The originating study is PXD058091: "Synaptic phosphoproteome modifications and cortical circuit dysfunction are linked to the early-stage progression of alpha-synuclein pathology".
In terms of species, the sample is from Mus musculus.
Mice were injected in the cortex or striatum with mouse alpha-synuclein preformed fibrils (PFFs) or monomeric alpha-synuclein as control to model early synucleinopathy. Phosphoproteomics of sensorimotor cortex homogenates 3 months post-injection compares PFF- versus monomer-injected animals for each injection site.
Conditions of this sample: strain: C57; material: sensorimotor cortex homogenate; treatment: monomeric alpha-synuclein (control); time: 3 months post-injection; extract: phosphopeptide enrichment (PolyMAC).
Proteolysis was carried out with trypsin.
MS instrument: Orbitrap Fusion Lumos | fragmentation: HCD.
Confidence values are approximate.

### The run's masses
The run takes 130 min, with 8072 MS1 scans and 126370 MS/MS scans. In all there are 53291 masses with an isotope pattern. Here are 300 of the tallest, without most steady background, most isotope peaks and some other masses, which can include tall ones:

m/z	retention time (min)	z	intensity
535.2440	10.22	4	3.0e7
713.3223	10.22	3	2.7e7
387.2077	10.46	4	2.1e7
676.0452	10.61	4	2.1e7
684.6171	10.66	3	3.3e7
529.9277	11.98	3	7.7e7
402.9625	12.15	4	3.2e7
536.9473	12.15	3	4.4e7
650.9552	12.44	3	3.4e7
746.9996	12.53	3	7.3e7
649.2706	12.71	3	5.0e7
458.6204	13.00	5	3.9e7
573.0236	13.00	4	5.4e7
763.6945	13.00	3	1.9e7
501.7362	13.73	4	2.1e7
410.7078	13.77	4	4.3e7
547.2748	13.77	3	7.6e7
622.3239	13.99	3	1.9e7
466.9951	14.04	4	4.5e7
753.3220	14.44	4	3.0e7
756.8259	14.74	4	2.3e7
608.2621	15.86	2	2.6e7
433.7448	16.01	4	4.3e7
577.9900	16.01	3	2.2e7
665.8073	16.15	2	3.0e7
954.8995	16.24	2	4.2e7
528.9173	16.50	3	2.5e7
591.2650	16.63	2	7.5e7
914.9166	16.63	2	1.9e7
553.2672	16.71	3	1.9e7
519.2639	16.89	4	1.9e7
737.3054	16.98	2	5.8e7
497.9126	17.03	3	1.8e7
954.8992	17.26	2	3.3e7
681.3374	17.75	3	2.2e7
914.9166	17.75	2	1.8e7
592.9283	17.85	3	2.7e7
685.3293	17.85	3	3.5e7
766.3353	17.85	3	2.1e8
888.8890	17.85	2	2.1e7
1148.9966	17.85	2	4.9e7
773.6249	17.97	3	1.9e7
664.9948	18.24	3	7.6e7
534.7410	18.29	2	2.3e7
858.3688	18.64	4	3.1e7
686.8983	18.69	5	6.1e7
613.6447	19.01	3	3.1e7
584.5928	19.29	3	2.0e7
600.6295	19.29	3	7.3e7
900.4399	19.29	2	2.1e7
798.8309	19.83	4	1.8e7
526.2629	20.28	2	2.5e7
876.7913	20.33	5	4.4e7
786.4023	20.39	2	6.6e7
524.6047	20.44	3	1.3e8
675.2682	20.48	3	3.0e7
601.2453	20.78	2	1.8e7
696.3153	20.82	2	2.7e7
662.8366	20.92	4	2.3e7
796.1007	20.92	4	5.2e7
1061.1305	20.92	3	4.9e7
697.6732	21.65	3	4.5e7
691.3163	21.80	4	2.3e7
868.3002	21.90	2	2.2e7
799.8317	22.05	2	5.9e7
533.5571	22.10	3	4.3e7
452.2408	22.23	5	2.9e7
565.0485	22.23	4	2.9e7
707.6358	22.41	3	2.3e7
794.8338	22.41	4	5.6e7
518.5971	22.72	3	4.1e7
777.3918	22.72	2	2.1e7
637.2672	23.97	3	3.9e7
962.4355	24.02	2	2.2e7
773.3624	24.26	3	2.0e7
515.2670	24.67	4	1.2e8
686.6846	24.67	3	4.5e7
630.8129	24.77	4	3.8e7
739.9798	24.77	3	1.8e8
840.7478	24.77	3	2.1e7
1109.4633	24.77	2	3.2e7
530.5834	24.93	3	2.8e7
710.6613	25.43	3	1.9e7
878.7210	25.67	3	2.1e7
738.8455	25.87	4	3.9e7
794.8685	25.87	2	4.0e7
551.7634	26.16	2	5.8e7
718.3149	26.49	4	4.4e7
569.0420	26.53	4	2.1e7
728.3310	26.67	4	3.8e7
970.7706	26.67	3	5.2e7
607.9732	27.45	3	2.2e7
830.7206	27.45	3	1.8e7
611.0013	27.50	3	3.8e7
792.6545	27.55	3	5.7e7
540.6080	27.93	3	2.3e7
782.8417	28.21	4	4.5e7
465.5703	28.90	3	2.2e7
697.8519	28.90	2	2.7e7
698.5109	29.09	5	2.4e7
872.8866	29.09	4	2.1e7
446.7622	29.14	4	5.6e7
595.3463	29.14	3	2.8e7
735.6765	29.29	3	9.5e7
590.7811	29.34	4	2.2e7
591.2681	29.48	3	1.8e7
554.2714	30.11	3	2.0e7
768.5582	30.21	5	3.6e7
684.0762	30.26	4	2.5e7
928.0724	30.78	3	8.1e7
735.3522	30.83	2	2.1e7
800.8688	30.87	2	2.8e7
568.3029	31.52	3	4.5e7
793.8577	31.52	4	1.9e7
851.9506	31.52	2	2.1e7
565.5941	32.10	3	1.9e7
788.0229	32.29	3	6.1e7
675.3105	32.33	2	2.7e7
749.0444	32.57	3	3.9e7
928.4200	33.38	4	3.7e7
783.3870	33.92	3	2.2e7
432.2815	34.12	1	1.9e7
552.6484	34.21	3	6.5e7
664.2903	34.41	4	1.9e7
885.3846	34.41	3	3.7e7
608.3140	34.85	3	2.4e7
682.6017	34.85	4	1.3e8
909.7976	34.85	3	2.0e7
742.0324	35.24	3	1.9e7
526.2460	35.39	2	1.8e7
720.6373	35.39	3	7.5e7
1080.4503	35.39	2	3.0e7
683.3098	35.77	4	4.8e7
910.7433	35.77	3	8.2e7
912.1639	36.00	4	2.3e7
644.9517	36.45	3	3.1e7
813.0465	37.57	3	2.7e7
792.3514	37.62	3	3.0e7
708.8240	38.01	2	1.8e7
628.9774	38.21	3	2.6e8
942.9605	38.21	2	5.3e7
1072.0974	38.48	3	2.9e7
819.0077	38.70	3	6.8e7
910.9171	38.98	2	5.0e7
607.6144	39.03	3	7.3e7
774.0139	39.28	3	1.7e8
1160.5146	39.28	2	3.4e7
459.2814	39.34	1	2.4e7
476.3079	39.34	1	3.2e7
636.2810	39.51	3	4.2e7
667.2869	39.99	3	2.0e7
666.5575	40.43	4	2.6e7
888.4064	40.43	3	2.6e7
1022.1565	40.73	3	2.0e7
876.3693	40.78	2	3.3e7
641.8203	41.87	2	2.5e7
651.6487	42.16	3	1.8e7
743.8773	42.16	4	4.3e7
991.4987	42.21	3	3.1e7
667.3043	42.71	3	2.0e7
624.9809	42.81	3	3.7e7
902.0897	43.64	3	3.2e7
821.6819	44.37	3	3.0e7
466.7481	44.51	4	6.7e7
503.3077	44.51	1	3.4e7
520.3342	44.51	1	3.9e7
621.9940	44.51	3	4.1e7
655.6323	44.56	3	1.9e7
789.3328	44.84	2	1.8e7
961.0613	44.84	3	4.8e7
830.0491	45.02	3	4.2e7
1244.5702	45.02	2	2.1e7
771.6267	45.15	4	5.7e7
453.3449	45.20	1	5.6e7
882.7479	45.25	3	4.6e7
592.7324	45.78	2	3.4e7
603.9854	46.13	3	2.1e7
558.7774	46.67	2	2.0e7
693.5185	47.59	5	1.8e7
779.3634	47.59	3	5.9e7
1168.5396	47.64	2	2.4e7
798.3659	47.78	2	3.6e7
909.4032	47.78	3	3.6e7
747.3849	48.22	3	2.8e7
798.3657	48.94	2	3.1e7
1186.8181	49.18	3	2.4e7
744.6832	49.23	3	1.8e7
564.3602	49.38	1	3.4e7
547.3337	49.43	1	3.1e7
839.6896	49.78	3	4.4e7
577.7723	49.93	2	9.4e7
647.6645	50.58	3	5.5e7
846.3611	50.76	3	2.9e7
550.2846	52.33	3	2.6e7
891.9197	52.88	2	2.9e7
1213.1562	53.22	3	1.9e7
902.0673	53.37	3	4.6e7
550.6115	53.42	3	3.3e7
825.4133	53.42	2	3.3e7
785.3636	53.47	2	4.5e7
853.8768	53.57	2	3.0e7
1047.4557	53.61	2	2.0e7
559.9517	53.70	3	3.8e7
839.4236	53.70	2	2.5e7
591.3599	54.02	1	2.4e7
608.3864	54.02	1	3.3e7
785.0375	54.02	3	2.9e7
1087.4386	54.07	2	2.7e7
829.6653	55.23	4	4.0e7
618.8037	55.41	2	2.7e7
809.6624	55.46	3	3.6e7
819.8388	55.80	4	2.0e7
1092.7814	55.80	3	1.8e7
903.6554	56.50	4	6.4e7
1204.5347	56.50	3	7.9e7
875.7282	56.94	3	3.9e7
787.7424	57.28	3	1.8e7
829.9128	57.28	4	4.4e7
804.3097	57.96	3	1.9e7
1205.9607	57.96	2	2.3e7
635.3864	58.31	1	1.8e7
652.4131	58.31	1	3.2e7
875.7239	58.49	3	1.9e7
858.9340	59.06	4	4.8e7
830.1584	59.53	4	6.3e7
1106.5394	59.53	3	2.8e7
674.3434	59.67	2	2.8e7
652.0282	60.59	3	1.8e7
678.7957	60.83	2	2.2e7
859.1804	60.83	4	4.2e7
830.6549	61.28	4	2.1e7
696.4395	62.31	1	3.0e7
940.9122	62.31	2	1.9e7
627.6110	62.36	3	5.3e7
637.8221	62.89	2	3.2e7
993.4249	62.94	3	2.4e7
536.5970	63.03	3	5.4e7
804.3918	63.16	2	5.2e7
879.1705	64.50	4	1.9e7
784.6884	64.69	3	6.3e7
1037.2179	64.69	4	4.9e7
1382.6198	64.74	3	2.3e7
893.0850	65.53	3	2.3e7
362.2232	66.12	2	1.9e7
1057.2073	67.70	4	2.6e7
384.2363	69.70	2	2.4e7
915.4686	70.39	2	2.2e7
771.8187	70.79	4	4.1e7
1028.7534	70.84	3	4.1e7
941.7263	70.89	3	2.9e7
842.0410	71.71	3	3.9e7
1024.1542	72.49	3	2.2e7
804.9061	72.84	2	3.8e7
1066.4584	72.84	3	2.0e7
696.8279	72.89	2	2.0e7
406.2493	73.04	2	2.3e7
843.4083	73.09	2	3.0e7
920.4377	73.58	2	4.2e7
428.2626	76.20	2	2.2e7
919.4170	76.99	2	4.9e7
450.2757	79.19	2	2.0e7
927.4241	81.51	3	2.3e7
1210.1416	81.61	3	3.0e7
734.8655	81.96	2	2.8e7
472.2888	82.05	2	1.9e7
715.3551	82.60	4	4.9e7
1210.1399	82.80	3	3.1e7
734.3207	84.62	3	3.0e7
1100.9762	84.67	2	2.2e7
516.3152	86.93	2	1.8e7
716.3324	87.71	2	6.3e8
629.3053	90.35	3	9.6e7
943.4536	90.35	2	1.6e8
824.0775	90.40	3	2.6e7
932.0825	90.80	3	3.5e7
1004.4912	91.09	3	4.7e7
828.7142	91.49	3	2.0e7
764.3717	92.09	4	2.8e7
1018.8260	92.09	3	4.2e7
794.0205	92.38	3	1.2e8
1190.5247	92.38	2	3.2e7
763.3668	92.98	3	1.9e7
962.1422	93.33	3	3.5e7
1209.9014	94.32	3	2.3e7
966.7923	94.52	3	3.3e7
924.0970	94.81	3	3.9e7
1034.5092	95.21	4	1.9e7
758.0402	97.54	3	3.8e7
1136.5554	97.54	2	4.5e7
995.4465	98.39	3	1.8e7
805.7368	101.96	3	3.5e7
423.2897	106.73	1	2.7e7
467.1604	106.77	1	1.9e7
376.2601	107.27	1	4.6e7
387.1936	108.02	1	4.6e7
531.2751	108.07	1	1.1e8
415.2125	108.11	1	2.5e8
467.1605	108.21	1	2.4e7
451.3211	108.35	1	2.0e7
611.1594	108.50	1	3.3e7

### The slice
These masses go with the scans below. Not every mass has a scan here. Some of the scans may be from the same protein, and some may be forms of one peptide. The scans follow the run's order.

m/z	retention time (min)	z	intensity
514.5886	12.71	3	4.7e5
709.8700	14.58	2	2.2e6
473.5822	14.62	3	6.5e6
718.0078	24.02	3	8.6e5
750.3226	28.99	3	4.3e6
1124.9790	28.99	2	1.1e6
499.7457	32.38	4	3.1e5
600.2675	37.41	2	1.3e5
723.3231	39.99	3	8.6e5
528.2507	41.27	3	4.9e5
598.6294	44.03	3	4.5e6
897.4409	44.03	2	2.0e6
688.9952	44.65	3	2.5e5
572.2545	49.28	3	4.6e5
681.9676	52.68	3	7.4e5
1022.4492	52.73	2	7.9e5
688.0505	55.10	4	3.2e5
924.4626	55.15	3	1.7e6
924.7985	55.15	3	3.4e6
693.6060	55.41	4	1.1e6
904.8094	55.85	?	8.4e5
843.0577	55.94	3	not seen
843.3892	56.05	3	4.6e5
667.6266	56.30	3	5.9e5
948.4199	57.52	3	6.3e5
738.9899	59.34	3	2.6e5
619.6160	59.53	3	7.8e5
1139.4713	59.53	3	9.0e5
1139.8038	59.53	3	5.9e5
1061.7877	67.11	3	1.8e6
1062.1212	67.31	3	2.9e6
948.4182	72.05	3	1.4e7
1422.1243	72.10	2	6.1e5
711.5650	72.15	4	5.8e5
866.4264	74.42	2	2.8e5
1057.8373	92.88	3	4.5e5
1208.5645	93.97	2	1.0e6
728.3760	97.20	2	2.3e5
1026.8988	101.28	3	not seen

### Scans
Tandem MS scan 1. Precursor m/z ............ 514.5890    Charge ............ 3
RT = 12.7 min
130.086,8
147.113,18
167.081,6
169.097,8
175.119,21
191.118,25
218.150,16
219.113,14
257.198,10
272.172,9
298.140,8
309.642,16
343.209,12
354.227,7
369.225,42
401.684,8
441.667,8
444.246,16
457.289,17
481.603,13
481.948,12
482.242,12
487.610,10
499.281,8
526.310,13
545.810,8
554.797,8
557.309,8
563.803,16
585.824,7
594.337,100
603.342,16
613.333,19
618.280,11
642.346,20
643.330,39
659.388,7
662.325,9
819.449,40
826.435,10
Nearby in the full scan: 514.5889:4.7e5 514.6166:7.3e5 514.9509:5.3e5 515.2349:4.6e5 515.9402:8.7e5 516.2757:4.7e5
Interpreted peaks:
175.119	y1
191.118	a2
219.113	b2
343.209	y3-NH3
457.289	y4
499.281	y9-H3PO4++
526.310	y5-H3PO4
563.803	y10-H3PO4++
613.333	y11-H3PO4++
662.325	b6
First choice: AFVESQQKS[Phospho]PGKR, very likely, 90% / AFVES[Phospho]QQKSPGKR, long shot, 10%
These differ only in where the modification sits.
From: Microtubule-actin cross-linking factor 1, isoforms 1/2/3/4 (Macf1, Q9QXZ0)

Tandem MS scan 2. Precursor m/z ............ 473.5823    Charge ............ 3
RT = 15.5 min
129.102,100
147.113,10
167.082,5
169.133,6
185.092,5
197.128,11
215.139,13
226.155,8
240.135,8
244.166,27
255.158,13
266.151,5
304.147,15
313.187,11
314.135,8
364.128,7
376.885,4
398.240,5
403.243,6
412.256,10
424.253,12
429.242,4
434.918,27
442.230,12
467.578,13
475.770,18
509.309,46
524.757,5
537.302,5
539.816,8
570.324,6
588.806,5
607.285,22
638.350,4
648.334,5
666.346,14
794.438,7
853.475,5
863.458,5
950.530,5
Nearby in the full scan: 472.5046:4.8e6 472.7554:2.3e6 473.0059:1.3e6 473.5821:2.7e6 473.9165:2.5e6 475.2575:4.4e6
Interpreted peaks:
129.102	y1-H2O
147.113	y1
167.082	int PS-H2O
169.133	int PV-CO
185.092	int PS
197.128	int PV
215.139	a2
226.155	y2-H2O
244.166	y2
255.158	y5-H3PO4++
304.147	y5++
313.187	y3-H3PO4
314.135	int PSE
364.128	int PVS[Phospho]
412.256	y4-H3PO4
442.230	int KPSE
467.578	precursor-H2O+++
475.770	y9-H3PO4++
509.309	y5-H3PO4
524.757	y9++
537.302	b5-H2O
539.816	y10-H3PO4++
588.806	y10++
607.285	y5
638.350	int PSEKPV
666.346	b6-H2O
794.438	b7-H2O
853.475	y8-H3PO4
950.530	y9-H3PO4
First choice: EIKPSEKPVS[Phospho]PK, near certain, 99%
From: Rho guanine nucleotide exchange factor 7 (Arhgef7, Q9ES28)

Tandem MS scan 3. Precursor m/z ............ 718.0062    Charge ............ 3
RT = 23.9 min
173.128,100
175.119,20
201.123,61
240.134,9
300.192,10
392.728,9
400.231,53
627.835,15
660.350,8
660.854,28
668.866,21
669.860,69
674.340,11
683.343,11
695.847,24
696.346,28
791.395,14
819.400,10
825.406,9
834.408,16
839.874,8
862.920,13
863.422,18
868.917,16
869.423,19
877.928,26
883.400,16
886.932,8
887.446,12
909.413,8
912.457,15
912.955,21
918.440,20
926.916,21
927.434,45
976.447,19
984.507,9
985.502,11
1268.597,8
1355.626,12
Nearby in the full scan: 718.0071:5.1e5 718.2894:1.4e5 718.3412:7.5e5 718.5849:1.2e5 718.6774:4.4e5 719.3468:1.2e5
Interpreted peaks:
173.128	a2
175.119	y1
201.123	b2
300.192	b3
400.231	y3
683.343	y13-H3PO4++
834.408	y17-H3PO4++
839.874	y16++
877.928	y18-H3PO4++
883.400	y17++
926.916	y18++
976.447	y19++
First choice: TVVSSGSAAGEGEVRPST[Phospho]PQR, toss-up, 60% / TVVSSGSAAGEGEVRPS[Phospho]TPQR, long shot, 30% / anything else, long shot, 10%
These differ only in where the modification sits.
From: XK-related protein 4 (Xkr4, Q5GH67)

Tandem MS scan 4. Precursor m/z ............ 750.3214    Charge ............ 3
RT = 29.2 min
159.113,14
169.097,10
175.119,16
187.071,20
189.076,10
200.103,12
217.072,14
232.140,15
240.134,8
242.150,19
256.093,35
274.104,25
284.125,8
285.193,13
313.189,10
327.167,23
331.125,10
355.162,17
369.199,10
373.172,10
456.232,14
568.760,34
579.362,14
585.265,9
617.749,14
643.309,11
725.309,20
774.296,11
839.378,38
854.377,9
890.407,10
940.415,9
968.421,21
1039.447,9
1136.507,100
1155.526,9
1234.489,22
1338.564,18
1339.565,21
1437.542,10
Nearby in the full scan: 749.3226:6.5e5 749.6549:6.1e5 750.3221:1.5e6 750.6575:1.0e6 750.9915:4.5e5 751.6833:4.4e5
Interpreted peaks:
169.097	int PA
175.119	y1
187.071	b2
200.103	int AGA
232.140	y2
242.150	int IQ
256.093	b3-H2O
274.104	b3
284.125	int DPA
313.189	int AIQ
331.125	int QSD
355.162	b4-H2O
369.199	y3
373.172	b4
456.232	y4
568.760	y11-H3PO4++
617.749	y11++
774.296	y14-NH3++
839.378	y8-H3PO4
968.421	y9-H3PO4
1039.447	y10-H3PO4
1136.507	y11-H3PO4
1234.489	y11
1338.564	y13-H3PO4
1339.565	y13-H3PO4 M+1
First choice: ADSVAGAIQSDPAEGS[Phospho]QESHGR, near certain, 99%
From: Receptor-type tyrosine-protein phosphatase N2 (Ptprn2, P80560)

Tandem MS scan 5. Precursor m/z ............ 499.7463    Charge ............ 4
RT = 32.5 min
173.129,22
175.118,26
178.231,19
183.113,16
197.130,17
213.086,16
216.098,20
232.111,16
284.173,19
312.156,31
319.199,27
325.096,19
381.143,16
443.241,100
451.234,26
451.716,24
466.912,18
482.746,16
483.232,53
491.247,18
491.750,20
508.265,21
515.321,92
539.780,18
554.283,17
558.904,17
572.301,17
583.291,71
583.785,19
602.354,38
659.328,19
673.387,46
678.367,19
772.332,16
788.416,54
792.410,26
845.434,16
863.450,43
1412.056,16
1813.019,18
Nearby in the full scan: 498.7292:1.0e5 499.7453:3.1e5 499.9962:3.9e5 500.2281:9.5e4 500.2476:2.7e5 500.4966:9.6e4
Interpreted peaks:
173.129	a2
183.113	b2-H2O
284.173	y2
312.156	b3-H2O
508.265	y4
539.780	y10++
554.283	b5-H2O
572.301	b5
583.291	y11++
678.367	y6
792.410	y7
845.434	y8-H2O
863.450	y8
First choice: VTELEC[Carbamidomethyl]VSSQANAVHSHK, very likely, 90%
From: Homer protein homolog 1 (Homer1, Q9Z2Y3)

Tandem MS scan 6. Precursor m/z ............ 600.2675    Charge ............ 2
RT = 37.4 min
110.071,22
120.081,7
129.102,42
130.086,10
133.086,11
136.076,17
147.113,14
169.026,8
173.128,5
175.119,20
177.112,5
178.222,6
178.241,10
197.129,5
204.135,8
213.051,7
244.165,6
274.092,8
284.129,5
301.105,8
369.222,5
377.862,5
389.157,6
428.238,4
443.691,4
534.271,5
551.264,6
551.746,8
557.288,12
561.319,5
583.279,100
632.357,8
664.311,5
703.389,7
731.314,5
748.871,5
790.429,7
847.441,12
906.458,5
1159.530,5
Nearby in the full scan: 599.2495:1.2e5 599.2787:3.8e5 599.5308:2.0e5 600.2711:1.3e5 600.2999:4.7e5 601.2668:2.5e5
Interpreted peaks:
175.119	y1
561.319	y4
632.357	y5
703.389	y6
790.429	y7
847.441	y8
First choice: GS[Phospho]GAGSAALC[Carbamidomethyl]LR, very likely, 90%
From: XK-related protein 4 (Xkr4, Q5GH67)

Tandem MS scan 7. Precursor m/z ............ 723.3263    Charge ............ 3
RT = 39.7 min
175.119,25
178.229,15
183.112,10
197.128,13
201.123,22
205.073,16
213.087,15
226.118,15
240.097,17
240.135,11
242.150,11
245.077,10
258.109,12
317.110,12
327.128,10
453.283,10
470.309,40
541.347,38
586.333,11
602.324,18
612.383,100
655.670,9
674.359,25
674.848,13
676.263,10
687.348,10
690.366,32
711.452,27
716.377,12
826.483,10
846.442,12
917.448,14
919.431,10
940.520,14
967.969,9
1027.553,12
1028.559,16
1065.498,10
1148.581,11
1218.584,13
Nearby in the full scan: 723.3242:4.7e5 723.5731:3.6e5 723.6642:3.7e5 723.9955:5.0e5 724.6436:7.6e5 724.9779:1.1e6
Interpreted peaks:
175.119	y1
197.128	int PV
240.097	b2-H2O
240.135	int AAP
242.150	int VAA
258.109	b2
317.110	int SND
327.128	b3-H2O
453.283	y4-NH3
470.309	y4
541.347	y5
612.383	y6
676.263	b6-H2O
711.452	y7
826.483	y8
940.520	y9
1027.553	y10
1028.559	y10 M+1
First choice: EQSGEYEC[Carbamidomethyl]SASNDVAAPVVR, very likely, 90%
From: Neurotrimin (Ntm, Q99PJ0)

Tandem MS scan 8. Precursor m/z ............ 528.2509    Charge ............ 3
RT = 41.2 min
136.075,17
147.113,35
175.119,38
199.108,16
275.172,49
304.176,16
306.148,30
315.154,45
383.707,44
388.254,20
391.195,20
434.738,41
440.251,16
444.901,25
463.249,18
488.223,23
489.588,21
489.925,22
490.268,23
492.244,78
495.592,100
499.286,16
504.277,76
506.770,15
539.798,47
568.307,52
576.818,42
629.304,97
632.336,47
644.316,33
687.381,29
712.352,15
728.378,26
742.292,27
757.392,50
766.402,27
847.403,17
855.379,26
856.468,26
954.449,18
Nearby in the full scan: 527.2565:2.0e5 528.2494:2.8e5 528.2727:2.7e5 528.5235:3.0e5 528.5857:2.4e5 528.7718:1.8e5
Interpreted peaks: none
First choice: not identified

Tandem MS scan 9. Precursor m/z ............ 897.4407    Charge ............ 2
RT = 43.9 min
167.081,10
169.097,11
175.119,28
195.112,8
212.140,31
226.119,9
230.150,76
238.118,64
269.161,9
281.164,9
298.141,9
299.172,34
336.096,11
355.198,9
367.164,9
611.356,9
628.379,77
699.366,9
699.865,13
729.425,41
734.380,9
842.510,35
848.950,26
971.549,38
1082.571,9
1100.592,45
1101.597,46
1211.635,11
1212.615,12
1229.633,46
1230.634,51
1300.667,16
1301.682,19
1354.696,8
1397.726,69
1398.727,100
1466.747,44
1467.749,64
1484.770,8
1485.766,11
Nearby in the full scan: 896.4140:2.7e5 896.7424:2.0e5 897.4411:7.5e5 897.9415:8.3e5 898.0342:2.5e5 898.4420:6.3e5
Interpreted peaks:
169.097	int PA
175.119	y1
212.140	b2-H2O
230.150	b2
298.141	int PAE
299.172	b3-H3PO4
336.096	int S[Phospho]PA
355.198	int PSAV
611.356	y6-NH3
628.379	y6
699.366	y13++
699.865	y13++ M+1
729.425	y7
842.510	y8
971.549	y9
1100.592	y10
1101.597	y10 M+1
1211.635	y11-H2O
1212.615	y11-NH3
1229.633	y11
1230.634	y11 M+1
1300.667	y12
1397.726	y13
1398.727	y13 M+1
1466.747	y14-H3PO4
1467.749	y14-H3PO4 M+1
First choice: TKS[Phospho]PAEEELTPSAVVR, near certain, 98%
From: Pleckstrin homology domain-containing family A member 6 (Plekha6, Q7TQG1)

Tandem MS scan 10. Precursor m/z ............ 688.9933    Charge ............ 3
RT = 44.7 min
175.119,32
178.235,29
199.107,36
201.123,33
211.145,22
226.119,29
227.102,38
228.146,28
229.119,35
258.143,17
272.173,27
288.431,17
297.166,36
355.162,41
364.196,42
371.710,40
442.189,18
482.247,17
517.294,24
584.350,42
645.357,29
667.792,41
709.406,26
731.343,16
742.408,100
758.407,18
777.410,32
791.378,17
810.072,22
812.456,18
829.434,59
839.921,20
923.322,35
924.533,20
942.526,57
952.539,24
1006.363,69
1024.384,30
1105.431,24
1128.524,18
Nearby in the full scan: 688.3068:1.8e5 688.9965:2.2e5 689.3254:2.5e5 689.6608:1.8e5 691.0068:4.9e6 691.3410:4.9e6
Interpreted peaks:
201.123	int TV
226.119	int PQ
228.146	b2
258.143	y2-NH3
297.166	b3-H3PO4
355.162	int PQE
371.710	y6++
517.294	y4
645.357	y5
742.408	y6
829.434	y7
923.322	b8
924.533	y8-H2O
942.526	y8
1006.363	b9-H2O
1024.384	b9
1105.431	b10-H2O
First choice: RAS[Phospho]PNSDDTVLSPQELQK, very likely, 90% / RASPNS[Phospho]DDTVLSPQELQK, long shot, 5%
These differ only in where the modification sits.
From: Armadillo repeat-containing X-linked protein 3 (Armcx3, Q8BHS6)

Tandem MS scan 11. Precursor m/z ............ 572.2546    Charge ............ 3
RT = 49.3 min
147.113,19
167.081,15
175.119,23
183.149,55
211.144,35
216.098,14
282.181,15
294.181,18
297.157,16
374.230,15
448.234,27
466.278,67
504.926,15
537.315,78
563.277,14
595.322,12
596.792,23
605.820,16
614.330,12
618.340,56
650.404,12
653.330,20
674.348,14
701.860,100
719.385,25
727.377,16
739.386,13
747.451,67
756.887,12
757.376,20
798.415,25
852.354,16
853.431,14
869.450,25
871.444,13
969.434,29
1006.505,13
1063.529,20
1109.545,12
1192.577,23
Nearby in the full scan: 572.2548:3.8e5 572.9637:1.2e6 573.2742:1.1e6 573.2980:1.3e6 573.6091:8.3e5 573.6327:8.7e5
Interpreted peaks:
167.081	b2-H3PO4
175.119	y1
448.234	y3
618.340	y5
719.385	y6
First choice: S[Phospho]PSDNSLNTTGIIC[Carbamidomethyl]R, likely, 80% / SPSDNS[Phospho]LNTTGIIC[Carbamidomethyl]R, long shot, 5% / anything else, long shot, 15%
These differ only in where the modification sits.
From: Trafficking protein particle complex subunit 10 (Trappc10, Q3TLI0)

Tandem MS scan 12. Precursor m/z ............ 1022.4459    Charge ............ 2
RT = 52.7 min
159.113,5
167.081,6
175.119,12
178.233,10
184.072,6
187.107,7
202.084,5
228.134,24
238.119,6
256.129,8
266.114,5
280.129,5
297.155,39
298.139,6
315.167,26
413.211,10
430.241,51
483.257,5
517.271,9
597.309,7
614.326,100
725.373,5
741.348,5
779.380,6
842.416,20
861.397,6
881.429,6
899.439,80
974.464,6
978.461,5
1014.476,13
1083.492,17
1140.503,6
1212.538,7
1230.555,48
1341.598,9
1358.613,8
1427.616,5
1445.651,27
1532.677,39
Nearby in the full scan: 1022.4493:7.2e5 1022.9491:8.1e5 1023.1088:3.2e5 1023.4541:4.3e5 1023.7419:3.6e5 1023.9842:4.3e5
Interpreted peaks:
159.113	int SV-CO
175.119	y1
184.072	int NS-H2O
187.107	int SV
202.084	int NS
228.134	b2
238.119	int PSA-H2O
256.129	int PSA
297.155	b3-H2O
298.139	b3-NH3
315.167	b3
413.211	y4-NH3
430.241	y4
483.257	b5-H2O
517.271	y5
614.326	y6
842.416	y8
881.429	y9-H2O
899.439	y9
1014.476	y10
1083.492	y11-H3PO4
1230.555	y12-H3PO4
1358.613	y13-H3PO4
1445.651	y14-H3PO4
1532.677	y15-H3PO4
First choice: INSVSSQFS[Phospho]DGPMPSPSAR, near certain, 99%
From: Receptor-type tyrosine-protein phosphatase N2 (Ptprn2, P80560)

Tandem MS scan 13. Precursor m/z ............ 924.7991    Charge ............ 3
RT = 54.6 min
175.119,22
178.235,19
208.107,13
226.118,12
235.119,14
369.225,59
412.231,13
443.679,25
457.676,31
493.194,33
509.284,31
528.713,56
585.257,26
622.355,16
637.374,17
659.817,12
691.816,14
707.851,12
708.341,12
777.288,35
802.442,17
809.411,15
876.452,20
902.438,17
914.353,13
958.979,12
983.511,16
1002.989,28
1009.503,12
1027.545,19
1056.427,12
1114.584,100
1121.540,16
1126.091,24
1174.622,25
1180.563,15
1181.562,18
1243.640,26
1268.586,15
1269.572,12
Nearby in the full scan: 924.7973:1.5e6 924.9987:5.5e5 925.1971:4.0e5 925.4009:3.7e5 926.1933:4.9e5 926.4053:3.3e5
Interpreted peaks:
175.119	y1
369.225	y3
1027.545	y10
1114.584	y11
First choice: AVSS[Phospho]PPTSPRPGSAATISSSASNIVPPR as its M+1 isotope, long shot, 30% / AVSSPPTS[Phospho]PRPGSAATISSSASNIVPPR as its M+1 isotope, long shot, 10% / AVS[Phospho]SPPTSPRPGSAATISSSASNIVPPR as its M+1 isotope, long shot, 5% / anything else, toss-up, 55%
These differ only in where the modification sits.
From: Signal recognition particle subunit SRP72 (Srp72, F8VQC1), if the peptide is right

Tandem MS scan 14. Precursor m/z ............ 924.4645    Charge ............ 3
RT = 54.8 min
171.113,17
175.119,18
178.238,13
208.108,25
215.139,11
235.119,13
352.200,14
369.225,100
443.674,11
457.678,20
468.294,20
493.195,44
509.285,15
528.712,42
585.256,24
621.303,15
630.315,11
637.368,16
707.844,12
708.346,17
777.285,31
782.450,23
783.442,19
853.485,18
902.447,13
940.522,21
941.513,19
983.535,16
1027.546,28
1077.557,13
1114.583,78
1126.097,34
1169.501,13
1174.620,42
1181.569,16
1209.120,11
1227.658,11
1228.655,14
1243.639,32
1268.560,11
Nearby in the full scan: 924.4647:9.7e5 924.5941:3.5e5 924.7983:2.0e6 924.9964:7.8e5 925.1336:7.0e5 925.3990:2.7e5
Interpreted peaks:
171.113	b2
175.119	y1
352.200	y3-NH3
369.225	y3
468.294	y4
782.450	y7
853.485	y8
940.522	y9
1027.546	y10
1114.583	y11
1227.658	y12
1228.655	y12 M+1
First choice: AVSS[Phospho]PPTSPRPGSAATISSSASNIVPPR, toss-up, 45% / AVSSPPTS[Phospho]PRPGSAATISSSASNIVPPR, long shot, 15% / AVS[Phospho]SPPTSPRPGSAATISSSASNIVPPR, long shot, 10% / AVSSPPTSPRPGS[Phospho]AATISSSASNIVPPR, long shot, 5% / anything else, long shot, 25%
These differ only in where the modification sits.
From: Signal recognition particle subunit SRP72 (Srp72, F8VQC1), if the peptide is right

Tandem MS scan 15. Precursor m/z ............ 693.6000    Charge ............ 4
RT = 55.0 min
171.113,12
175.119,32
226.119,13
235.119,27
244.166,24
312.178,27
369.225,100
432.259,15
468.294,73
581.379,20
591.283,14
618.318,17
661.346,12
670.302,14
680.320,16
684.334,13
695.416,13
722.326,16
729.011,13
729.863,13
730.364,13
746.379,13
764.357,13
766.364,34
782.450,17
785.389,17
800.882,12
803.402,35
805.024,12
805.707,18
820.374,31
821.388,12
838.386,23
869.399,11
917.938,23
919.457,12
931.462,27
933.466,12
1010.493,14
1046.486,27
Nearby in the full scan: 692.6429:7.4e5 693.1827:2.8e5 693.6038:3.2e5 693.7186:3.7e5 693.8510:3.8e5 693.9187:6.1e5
Interpreted peaks:
171.113	b2
175.119	y1
369.225	y3
468.294	y4
581.379	y5
695.416	y6
722.326	b15++
764.357	b16-NH3++
782.450	y7
First choice: AVSS[Phospho]PPTSPRPGSAATISSSASNIVPPR, toss-up, 40% / AVSSPPTS[Phospho]PRPGSAATISSSASNIVPPR, long shot, 15% / AVS[Phospho]SPPTSPRPGSAATISSSASNIVPPR, long shot, 10% / AVSSPPTSPRPGS[Phospho]AATISSSASNIVPPR, long shot, 5% / anything else, long shot, 30%
These differ only in where the modification sits.
From: Signal recognition particle subunit SRP72 (Srp72, F8VQC1), if the peptide is right

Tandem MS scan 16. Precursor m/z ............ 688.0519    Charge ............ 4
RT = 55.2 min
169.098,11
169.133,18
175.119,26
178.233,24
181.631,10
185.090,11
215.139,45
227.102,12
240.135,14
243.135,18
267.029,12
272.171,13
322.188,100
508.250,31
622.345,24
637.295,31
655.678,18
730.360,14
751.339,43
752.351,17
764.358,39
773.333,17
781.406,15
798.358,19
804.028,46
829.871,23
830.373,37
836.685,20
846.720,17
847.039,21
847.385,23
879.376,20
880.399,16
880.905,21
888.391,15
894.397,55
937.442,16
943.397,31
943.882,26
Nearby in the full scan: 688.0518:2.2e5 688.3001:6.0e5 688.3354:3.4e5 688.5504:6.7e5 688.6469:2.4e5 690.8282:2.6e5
Interpreted peaks:
175.119	y1
215.139	a2
243.135	b2
322.188	y2
508.250	y4
637.295	y5
751.339	y6
764.358	b14-H3PO4++
829.871	b15-H3PO4++
830.373	b15-H3PO4++ M+1
847.385	y7-NH3
879.376	y22+++
894.397	b16-H3PO4++
943.397	b16++
First choice: LEELRDGAES[Phospho]SRDSMEINEADFR, toss-up, 40% / LEELRDGAESS[Phospho]RDSMEINEADFR, long shot, 30% / LEELRDGAESSRDS[Phospho]MEINEADFR, long shot, 20%
These differ only in where the modification sits.
From: Brefeldin A-inhibited guanine nucleotide-exchange protein 3 (Arfgef3, Q3UGY8)

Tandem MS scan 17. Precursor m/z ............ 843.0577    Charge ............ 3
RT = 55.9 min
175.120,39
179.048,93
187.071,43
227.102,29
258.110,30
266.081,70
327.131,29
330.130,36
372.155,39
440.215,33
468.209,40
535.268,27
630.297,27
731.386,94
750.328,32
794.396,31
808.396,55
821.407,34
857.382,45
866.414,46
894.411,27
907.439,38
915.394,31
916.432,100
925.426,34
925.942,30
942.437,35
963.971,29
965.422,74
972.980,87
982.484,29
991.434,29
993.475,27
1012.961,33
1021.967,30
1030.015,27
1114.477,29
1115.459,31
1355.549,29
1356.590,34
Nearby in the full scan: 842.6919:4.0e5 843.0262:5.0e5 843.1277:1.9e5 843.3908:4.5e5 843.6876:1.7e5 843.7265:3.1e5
Interpreted peaks:
175.120	y1
187.071	b2
258.110	b3
372.155	b4
468.209	b5-NH3
535.268	y4
731.386	y6
808.396	y15-H3PO4++
857.382	y15++
916.432	y17-H3PO4++
965.422	y17++
972.980	y18-H3PO4++
1012.961	y18-H2O++
1021.967	y18++
First choice: ADANLLTDTGTESSPRS[Phospho]PVC[Carbamidomethyl]SLR, toss-up, 55% / ADANLLTDTGTESS[Phospho]PRSPVC[Carbamidomethyl]SLR, long shot, 20% / ADANLLTDTGTES[Phospho]SPRSPVC[Carbamidomethyl]SLR, long shot, 10% / anything else, long shot, 15%
These differ only in where the modification sits.
From: Exosome complex component RRP46 (Exosc5, Q9CRA8)

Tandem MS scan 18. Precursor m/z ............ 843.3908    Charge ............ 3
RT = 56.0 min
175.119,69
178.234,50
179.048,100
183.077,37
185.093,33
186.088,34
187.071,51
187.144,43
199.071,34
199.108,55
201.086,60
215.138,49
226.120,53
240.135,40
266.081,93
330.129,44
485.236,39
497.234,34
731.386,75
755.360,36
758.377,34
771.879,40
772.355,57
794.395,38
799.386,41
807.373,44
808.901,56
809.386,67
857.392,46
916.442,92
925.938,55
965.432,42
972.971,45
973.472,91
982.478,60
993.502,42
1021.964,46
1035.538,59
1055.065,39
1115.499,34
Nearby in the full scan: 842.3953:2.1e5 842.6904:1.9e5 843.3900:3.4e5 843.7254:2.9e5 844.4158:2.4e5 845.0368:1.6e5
Interpreted peaks:
175.119	y1
187.071	b2
485.236	b5
731.386	y6
857.392	y15++
916.442	y17-H3PO4++
965.432	y17++
972.971	y18-H3PO4++
973.472	y18-H3PO4++ M+1
1021.964	y18++
First choice: ADANLLTDTGTESSPRS[Phospho]PVC[Carbamidomethyl]SLR as its M+1 isotope, toss-up, 50% / ADANLLTDTGTESS[Phospho]PRSPVC[Carbamidomethyl]SLR as its M+1 isotope, long shot, 20% / ADANLLTDTGTES[Phospho]SPRSPVC[Carbamidomethyl]SLR as its M+1 isotope, long shot, 10% / anything else, long shot, 20%
These differ only in where the modification sits.
From: Exosome complex component RRP46 (Exosc5, Q9CRA8), if the peptide is right

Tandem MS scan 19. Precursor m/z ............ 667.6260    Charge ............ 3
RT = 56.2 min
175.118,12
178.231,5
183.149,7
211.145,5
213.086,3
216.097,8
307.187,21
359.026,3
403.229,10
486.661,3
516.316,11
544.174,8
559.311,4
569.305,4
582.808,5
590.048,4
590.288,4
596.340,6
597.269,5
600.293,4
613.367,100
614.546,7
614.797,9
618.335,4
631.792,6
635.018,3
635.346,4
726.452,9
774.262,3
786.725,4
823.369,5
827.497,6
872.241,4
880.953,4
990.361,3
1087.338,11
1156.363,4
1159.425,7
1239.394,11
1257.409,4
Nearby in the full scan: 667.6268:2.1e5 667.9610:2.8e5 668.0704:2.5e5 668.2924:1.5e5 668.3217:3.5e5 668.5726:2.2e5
Interpreted peaks:
175.118	y1
183.149	int LP-CO
211.145	int LP
216.097	b2
307.187	y5++
403.229	y3
486.661	b8++
516.316	y4
544.174	b9++
596.340	y5-NH3
613.367	y5
726.452	y6
827.497	y7
1087.338	b9
1156.363	b10-H2O
1257.409	b11-H2O
First choice: SQSSHSY[Phospho]DDSTLPLIDR, toss-up, 55% / SQSSHS[Phospho]YDDSTLPLIDR, long shot, 15% / SQS[Phospho]SHSYDDSTLPLIDR, long shot, 15% / SQSS[Phospho]HSYDDSTLPLIDR, long shot, 10%
These differ only in where the modification sits.
From: Catenin delta-1 (Ctnnd1, P30999)

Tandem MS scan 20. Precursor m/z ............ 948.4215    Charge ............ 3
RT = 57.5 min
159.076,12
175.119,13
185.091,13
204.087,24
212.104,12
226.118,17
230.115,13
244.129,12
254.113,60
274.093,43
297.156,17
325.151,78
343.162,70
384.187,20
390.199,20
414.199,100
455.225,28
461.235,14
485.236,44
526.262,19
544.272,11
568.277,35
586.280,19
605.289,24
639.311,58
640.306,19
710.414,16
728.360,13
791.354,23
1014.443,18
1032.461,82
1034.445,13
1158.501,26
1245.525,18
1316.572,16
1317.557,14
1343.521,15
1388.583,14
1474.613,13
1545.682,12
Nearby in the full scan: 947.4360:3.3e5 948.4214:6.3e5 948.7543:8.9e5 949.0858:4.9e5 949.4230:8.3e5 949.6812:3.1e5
Interpreted peaks:
159.076	int AS
185.091	b2
212.104	int ASA-H2O
230.115	int ASA
244.129	a3
254.113	b3-H2O
325.151	b4-H2O
343.162	b4
390.199	y4
414.199	b5
461.235	y5
485.236	b6
568.277	b7-H2O
586.280	b7
605.289	y7
639.311	b8-H2O
728.360	b9
791.354	y9
1014.443	y12-H2O
1032.461	y12
1158.501	y14-H3PO4
1245.525	y15-H3PO4
1316.572	y16-H3PO4
1343.521	y15
1545.682	y19-H3PO4
First choice: [Acetyl]-AASAAATAAASAATAASAASGS[Phospho]PGSGEGSAGGEK, very likely, 85% / anything else, long shot, 15%
From: Transcription intermediary factor 1-beta (Trim28, Q62318)

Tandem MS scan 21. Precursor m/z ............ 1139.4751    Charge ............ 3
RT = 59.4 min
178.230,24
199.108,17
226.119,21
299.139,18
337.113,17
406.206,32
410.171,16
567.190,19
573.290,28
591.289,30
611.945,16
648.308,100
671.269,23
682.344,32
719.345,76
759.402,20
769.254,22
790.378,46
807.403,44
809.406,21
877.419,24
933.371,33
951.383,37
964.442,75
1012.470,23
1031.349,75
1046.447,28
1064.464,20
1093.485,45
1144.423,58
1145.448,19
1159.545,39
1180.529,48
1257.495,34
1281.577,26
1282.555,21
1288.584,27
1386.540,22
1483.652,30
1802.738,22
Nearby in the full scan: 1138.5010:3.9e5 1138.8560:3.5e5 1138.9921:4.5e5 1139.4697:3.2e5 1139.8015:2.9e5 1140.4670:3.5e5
Interpreted peaks:
406.206	y4
567.190	b5
591.289	y6
648.308	y7
671.269	b7-H3PO4
719.345	y8
769.254	b7
790.378	y9
877.419	y10
933.371	b9-H3PO4
964.442	y11
1031.349	b9
1046.447	b10-H3PO4
1093.485	y12
1144.423	b10
1159.545	b11-H3PO4
1180.529	y13
1257.495	b11
1281.577	y14
1288.584	b12-H3PO4
1386.540	b12
1483.652	y16
First choice: RGS[Phospho]DASDFDLLETQSAC[Carbamidomethyl]SDTSESSAAGGQGSSR, likely, 75% / RGSDAS[Phospho]DFDLLETQSAC[Carbamidomethyl]SDTSESSAAGGQGSSR, long shot, 15%
These differ only in where the modification sits.
From: Microtubule-actin cross-linking factor 1, isoforms 1/2/3/4 (Macf1, Q9QXZ0)

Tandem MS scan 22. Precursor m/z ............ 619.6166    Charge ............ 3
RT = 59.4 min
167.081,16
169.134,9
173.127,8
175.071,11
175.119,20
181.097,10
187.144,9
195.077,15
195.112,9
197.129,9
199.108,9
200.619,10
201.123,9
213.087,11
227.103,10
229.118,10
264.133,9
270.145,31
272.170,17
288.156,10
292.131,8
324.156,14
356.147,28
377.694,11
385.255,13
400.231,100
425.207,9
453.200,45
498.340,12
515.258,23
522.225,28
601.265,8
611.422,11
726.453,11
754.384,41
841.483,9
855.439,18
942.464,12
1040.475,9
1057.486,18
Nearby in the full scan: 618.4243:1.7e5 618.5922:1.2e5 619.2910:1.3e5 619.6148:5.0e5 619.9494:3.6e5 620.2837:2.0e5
Interpreted peaks:
173.127	int SL-CO
175.071	b2
175.119	y1
200.619	y3++
201.123	int SL
213.087	int DP
229.118	int LD
270.145	b3-H2O
288.156	b3
377.694	y7-H3PO4++
400.231	y3
515.258	y4
754.384	y7-H3PO4
855.439	y8-H3PO4
942.464	y9-H3PO4
1057.486	y10-H3PO4
First choice: SSLAETLDSTGS[Phospho]LDPQR, near certain, 99%
From: Solute carrier family 23 member 2 (Slc23a2, Q9EPR4)

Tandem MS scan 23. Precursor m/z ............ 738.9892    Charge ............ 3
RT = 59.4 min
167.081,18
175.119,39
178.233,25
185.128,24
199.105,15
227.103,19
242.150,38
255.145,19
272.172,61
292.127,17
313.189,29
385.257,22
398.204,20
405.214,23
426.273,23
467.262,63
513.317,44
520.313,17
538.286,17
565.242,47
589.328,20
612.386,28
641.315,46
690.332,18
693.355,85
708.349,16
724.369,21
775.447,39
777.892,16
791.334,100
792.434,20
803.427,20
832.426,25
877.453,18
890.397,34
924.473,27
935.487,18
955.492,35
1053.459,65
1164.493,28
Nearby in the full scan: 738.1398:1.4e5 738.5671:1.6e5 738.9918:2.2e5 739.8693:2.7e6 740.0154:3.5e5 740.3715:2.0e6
Interpreted peaks:
175.119	y1
255.145	y2-NH3
272.172	y2
385.257	y3
513.317	y4
612.386	y5
775.447	y6
935.487	y7
First choice: HVTS[Phospho]LTGEDSDGC[Carbamidomethyl]YVQLPR as its M+1 isotope, long shot, 30% / HVT[Phospho]SLTGEDSDGC[Carbamidomethyl]YVQLPR as its M+1 isotope, long shot, 25% / HVTSLT[Phospho]GEDSDGC[Carbamidomethyl]YVQLPR as its M+1 isotope, long shot, 20% / HVTSLTGEDS[Phospho]DGC[Carbamidomethyl]YVQLPR as its M+1 isotope, long shot, 15%
These differ only in where the modification sits.
From: Gastrin/cholecystokinin type B receptor (Cckbr, P56481)

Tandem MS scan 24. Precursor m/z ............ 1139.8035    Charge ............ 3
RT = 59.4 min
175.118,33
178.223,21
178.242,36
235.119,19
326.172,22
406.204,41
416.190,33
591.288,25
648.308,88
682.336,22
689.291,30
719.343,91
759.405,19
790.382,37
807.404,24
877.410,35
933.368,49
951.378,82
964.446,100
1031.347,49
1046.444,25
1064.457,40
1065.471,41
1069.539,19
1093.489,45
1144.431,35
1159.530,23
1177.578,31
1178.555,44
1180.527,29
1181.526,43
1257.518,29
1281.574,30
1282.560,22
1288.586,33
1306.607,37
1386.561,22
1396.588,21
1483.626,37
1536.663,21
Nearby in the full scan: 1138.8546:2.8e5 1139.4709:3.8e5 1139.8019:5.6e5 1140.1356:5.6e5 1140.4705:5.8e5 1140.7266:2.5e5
Interpreted peaks:
175.118	y1
406.204	y4
416.190	b4
591.288	y6
648.308	y7
719.343	y8
790.382	y9
877.410	y10
933.368	b9-H3PO4
964.446	y11
1031.347	b9
1046.444	b10-H3PO4
1093.489	y12
1144.431	b10
1159.530	b11-H3PO4
1180.527	y13
1181.526	y13 M+1
1257.518	b11
1281.574	y14
1288.586	b12-H3PO4
1386.561	b12
1396.588	y15
1483.626	y16
First choice: RGSDAS[Phospho]DFDLLETQSAC[Carbamidomethyl]SDTSESSAAGGQGSSR as its M+1 isotope, very likely, 90% / RGS[Phospho]DASDFDLLETQSAC[Carbamidomethyl]SDTSESSAAGGQGSSR as its M+1 isotope, long shot, 10%
These differ only in where the modification sits.
From: Microtubule-actin cross-linking factor 1, isoforms 1/2/3/4 (Macf1, Q9QXZ0)

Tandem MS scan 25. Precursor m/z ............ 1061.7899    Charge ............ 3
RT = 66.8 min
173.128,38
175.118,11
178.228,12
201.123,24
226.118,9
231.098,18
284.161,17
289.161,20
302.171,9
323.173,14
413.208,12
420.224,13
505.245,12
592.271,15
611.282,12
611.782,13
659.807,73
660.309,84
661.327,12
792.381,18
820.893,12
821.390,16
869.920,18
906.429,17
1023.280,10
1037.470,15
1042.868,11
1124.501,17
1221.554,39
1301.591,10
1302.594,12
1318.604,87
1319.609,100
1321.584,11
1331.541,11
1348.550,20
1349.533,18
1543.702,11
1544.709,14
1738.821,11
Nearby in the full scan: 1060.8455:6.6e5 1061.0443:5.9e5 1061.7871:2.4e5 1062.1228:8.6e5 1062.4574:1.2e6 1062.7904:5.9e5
Interpreted peaks:
173.128	a2
175.118	y1
201.123	b2
226.118	int PQ
231.098	int TE
284.161	b3-H2O
289.161	y2
302.171	b3
323.173	int PPQ
413.208	b4-H2O
420.224	int PPPQ
505.245	y4
592.271	y5
611.282	y11++
611.782	y11++ M+1
659.807	y12++
660.309	y12++ M+1
792.381	y7
820.893	y15++
821.390	y15++ M+1
906.429	y8
1037.470	y9
1124.501	y10
1221.554	y11
1301.591	y12-NH3
1302.594	y12-NH3 M+1
1318.604	y12
1319.609	y12 M+1
1331.541	b25-NH3++
1348.550	b13-H3PO4
1543.702	y14
1544.709	y14 M+1
First choice: SLTEMSSDFGHSS[Phospho]PPPQPPSMNSLSSENR, toss-up, 40% / SLTEMS[Phospho]SDFGHSSPPPQPPSMNSLSSENR, long shot, 25% / SLTEMSS[Phospho]DFGHSSPPPQPPSMNSLSSENR, long shot, 15% / SLTEMSSDFGHS[Phospho]SPPPQPPSMNSLSSENR, long shot, 15%
These differ only in where the modification sits.
From: Ubiquitin carboxyl-terminal hydrolase CYLD (Cyld, Q80TQ2)

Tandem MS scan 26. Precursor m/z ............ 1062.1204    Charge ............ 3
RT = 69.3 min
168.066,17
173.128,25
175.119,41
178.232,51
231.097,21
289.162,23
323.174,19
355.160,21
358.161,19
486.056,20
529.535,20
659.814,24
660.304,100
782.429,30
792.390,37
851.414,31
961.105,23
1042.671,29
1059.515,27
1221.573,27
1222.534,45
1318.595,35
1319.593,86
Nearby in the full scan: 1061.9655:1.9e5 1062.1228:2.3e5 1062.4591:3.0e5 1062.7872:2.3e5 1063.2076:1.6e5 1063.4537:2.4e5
Interpreted peaks:
175.119	y1
231.097	int TE
289.162	y2
323.174	int PPQ
660.304	y12++
792.390	y7
1222.534	y11
1319.593	y12
First choice: S[Phospho]LTEMSSDFGHSSPPPQPPSMN[Deamidated]SLSSENR, toss-up, 50% / anything else, toss-up, 50%
From: Ubiquitin carboxyl-terminal hydrolase CYLD (Cyld, Q80TQ2), if the peptide is right

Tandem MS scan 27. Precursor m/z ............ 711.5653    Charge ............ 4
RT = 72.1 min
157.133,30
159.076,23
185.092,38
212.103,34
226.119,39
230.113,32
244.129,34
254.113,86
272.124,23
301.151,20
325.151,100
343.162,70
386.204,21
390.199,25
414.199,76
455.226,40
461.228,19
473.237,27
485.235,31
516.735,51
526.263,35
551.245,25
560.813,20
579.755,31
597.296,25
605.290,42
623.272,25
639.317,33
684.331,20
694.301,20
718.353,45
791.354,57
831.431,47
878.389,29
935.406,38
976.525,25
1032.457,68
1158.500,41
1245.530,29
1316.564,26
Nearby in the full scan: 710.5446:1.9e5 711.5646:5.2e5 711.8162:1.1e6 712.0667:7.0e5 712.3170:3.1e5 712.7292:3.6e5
Same neutral mass as scan 20, in a different charge state, but 15 min later. Shared peaks include scan 20's b2, b4, b5, b6, y4, y7, y9 and y12.
Interpreted peaks:
159.076	int AS
185.092	b2
212.103	int ASA-H2O
230.113	int ASA
244.129	a3
254.113	b3-H2O
272.124	b3
301.151	int ASAA
325.151	b4-H2O
343.162	b4
386.204	a5
390.199	y4
414.199	b5
485.235	b6
516.735	y12++
551.245	y13-H3PO4++
579.755	y14-H3PO4++
605.290	y7
623.272	y15-H3PO4++
639.317	b8-H2O
694.301	y17-H3PO4++
791.354	y9
878.389	y10
935.406	y11
1032.457	y12
1158.500	y14-H3PO4
1245.530	y15-H3PO4
1316.564	y16-H3PO4
First choice: [Acetyl]-AASAAATAAASAATAASAASGS[Phospho]PGSGEGSAGGEK, near certain, 99%
From: Transcription intermediary factor 1-beta (Trim28, Q62318)

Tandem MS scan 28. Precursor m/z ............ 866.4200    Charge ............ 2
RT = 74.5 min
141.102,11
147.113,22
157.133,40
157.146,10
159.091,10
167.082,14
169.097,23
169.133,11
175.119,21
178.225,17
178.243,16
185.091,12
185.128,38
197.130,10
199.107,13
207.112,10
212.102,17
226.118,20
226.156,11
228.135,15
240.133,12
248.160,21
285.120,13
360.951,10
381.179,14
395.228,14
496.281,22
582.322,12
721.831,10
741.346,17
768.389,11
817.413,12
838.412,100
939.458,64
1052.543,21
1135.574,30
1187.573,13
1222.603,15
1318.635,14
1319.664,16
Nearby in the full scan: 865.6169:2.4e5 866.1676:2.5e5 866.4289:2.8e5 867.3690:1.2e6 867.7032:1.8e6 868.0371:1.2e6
Interpreted peaks:
147.113	y1
157.133	a2
185.128	b2
199.107	int TP
212.102	int PN
228.135	int IN
248.160	y2
395.228	y3
496.281	y4
582.322	b6-H3PO4
838.412	y7
939.458	y8
1052.543	y9
1135.574	y10-H2O
1222.603	y11-H3PO4
First choice: AIINS[Phospho]TITPNMTFTK, toss-up, 45% / AIINST[Phospho]ITPNMTFTK, toss-up, 40%
These differ only in where the modification sits.
From: Homer protein homolog 1 (Homer1, Q9Z2Y3)

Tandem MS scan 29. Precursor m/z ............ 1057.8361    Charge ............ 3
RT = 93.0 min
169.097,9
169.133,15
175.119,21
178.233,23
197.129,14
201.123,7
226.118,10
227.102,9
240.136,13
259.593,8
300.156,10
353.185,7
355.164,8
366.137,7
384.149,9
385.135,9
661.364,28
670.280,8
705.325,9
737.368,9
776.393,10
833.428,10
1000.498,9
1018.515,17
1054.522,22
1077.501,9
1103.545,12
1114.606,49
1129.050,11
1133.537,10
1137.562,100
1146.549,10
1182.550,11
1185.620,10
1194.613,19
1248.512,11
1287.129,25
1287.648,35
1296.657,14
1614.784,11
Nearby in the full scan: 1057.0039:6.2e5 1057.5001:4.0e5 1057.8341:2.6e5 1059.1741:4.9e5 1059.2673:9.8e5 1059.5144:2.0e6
Interpreted peaks:
169.133	int PV-CO
175.119	y1
197.129	int PV
201.123	int TV
226.118	int QP
300.156	int LDA
384.149	b4-H2O
385.135	b4-NH3
661.364	y7
670.280	b6-NH3
776.393	y8
1000.498	y10-H2O
1018.515	y10
1054.522	y19++
1077.501	b18++
1133.537	y11
1137.562	y21-H3PO4++
1248.512	b11
1287.129	y23-H3PO4++
First choice: QDGTVWIPS[Phospho]PSRQPVFYDELDAASGSLR, very likely, 90%
From: Pleckstrin homology domain-containing family A member 6 (Plekha6, Q7TQG1)

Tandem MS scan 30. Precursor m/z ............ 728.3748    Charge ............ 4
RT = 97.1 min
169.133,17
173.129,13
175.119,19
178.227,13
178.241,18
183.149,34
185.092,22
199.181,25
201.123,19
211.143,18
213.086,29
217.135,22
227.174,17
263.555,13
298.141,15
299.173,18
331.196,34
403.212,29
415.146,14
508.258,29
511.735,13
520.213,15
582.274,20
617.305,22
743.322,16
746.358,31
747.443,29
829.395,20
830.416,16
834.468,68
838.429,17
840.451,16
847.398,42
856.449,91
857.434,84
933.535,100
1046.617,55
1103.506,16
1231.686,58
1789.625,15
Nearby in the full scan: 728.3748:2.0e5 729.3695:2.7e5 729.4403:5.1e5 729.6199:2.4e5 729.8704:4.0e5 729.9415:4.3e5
Interpreted peaks:
175.119	y1
183.149	a2
211.143	b2
403.212	y3
617.305	y5
746.358	y6
829.395	y7-H2O
847.398	y7
857.434	b8
1103.506	y9
First choice: IPVPSS[Phospho]PVPIATIDLVQQQTEDVMPR, toss-up, 60% / IPVPS[Phospho]SPVPIATIDLVQQQTEDVMPR, long shot, 20% / IPVPSSPVPIAT[Phospho]IDLVQQQTEDVMPR, long shot, 5%
These differ only in where the modification sits.
From: Major facilitator superfamily domain-containing protein 6 (Mfsd6, Q8CBH5)

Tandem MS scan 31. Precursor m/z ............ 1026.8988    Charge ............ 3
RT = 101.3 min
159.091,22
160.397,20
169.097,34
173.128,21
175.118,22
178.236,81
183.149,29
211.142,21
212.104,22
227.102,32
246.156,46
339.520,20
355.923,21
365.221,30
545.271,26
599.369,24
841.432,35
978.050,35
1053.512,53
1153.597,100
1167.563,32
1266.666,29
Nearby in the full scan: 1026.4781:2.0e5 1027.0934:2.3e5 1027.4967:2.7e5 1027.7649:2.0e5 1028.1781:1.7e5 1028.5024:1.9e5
Interpreted peaks: none
First choice: no reliable match

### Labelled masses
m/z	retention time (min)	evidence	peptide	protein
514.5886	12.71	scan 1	AFVESQQKS[Phospho]PGKR (site uncertain)	Macf1
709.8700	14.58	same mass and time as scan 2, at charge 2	EIKPSEKPVS[Phospho]PK	Arhgef7
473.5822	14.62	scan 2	EIKPSEKPVS[Phospho]PK	Arhgef7
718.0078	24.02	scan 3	TVVSSGSAAGEGEVRPST[Phospho]PQR (site uncertain)	Xkr4
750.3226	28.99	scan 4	ADSVAGAIQSDPAEGS[Phospho]QESHGR	Ptprn2
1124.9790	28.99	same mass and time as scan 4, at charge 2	ADSVAGAIQSDPAEGS[Phospho]QESHGR	Ptprn2
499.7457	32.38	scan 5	VTELEC[Carbamidomethyl]VSSQANAVHSHK	Homer1
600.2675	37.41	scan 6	GS[Phospho]GAGSAALC[Carbamidomethyl]LR	Xkr4
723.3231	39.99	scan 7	EQSGEYEC[Carbamidomethyl]SASNDVAAPVVR	Ntm
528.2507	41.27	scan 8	not assigned	-
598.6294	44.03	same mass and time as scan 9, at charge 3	TKS[Phospho]PAEEELTPSAVVR	Plekha6
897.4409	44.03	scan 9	TKS[Phospho]PAEEELTPSAVVR	Plekha6
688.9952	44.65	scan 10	RAS[Phospho]PNSDDTVLSPQELQK (site uncertain)	Armcx3
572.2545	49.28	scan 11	S[Phospho]PSDNSLNTTGIIC[Carbamidomethyl]R (site uncertain)	Trappc10
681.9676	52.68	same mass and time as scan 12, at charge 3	INSVSSQFS[Phospho]DGPMPSPSAR	Ptprn2
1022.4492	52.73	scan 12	INSVSSQFS[Phospho]DGPMPSPSAR	Ptprn2
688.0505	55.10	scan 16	LEELRDGAES[Phospho]SRDSMEINEADFR (site uncertain)	Arfgef3
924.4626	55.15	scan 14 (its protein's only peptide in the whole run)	AVSS[Phospho]PPTSPRPGSAATISSSASNIVPPR (only a guess)	Srp72, if the peptide is right (rests on one peptide)
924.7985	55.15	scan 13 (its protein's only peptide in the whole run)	AVSS[Phospho]PPTSPRPGSAATISSSASNIVPPR as its M+1 isotope (only a guess)	Srp72, if the peptide is right (rests on one peptide)
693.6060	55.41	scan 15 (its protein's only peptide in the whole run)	AVSS[Phospho]PPTSPRPGSAATISSSASNIVPPR (only a guess)	Srp72, if the peptide is right (rests on one peptide)
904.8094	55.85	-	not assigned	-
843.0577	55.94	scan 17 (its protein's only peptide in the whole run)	ADANLLTDTGTESSPRS[Phospho]PVC[Carbamidomethyl]SLR (site uncertain)	Exosc5 (rests on one peptide)
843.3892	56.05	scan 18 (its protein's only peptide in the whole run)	ADANLLTDTGTESSPRS[Phospho]PVC[Carbamidomethyl]SLR as its M+1 isotope (uncertain)	Exosc5, if the peptide is right (rests on one peptide)
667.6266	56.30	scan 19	SQSSHSY[Phospho]DDSTLPLIDR (site uncertain)	Ctnnd1
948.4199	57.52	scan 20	[Acetyl]-AASAAATAAASAATAASAASGS[Phospho]PGSGEGSAGGEK	Trim28
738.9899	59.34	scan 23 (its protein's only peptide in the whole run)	HVTS[Phospho]LTGEDSDGC[Carbamidomethyl]YVQLPR as its M+1 isotope (site uncertain)	Cckbr (rests on one peptide)
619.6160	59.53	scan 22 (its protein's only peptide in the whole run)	SSLAETLDSTGS[Phospho]LDPQR	Slc23a2 (rests on one peptide)
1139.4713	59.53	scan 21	RGS[Phospho]DASDFDLLETQSAC[Carbamidomethyl]SDTSESSAAGGQGSSR (site uncertain)	Macf1
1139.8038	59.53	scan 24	RGSDAS[Phospho]DFDLLETQSAC[Carbamidomethyl]SDTSESSAAGGQGSSR as its M+1 isotope (site uncertain)	Macf1
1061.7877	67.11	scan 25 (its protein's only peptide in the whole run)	SLTEMSSDFGHSS[Phospho]PPPQPPSMNSLSSENR (site uncertain)	Cyld (rests on one peptide)
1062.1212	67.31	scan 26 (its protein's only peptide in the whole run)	S[Phospho]LTEMSSDFGHSSPPPQPPSMN[Deamidated]SLSSENR (only a guess)	Cyld, if the peptide is right (rests on one peptide)
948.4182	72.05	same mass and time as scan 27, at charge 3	[Acetyl]-AASAAATAAASAATAASAASGS[Phospho]PGSGEGSAGGEK	Trim28
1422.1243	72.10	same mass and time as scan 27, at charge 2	[Acetyl]-AASAAATAAASAATAASAASGS[Phospho]PGSGEGSAGGEK	Trim28
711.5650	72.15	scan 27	[Acetyl]-AASAAATAAASAATAASAASGS[Phospho]PGSGEGSAGGEK	Trim28
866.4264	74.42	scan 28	AIINS[Phospho]TITPNMTFTK (site uncertain)	Homer1
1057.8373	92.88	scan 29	QDGTVWIPS[Phospho]PSRQPVFYDELDAASGSLR	Plekha6
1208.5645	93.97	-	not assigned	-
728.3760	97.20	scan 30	IPVPSS[Phospho]PVPIATIDLVQQQTEDVMPR (site uncertain)	Mfsd6
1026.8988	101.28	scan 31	not assigned	-

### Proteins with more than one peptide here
- Scans 1, 21 and 24: 2 peptides of Microtubule-actin cross-linking factor 1, isoforms 1/2/3/4 (Macf1, Q9QXZ0). These scans cover residues 1359-1371 and 7294-7326 of its 7354 residues.
- Scans 3 and 6: 2 peptides of XK-related protein 4 (Xkr4, Q5GH67). These scans cover residues 86-97 and 191-211 of its 647 residues.
- Scans 4 and 12: 2 peptides of Receptor-type tyrosine-protein phosphatase N2 (Ptprn2, P80560). These scans cover residues 324-345 and 676-694 of its 1001 residues.
- Scans 5 and 28: 2 peptides of Homer protein homolog 1 (Homer1, Q9Z2Y3). These scans cover residues 55-69 and 241-258 of its 366 residues.
- Scans 9 and 29: 2 peptides of Pleckstrin homology domain-containing family A member 6 (Plekha6, Q7TQG1). These scans cover residues 418-445 and 899-914 of its 1173 residues.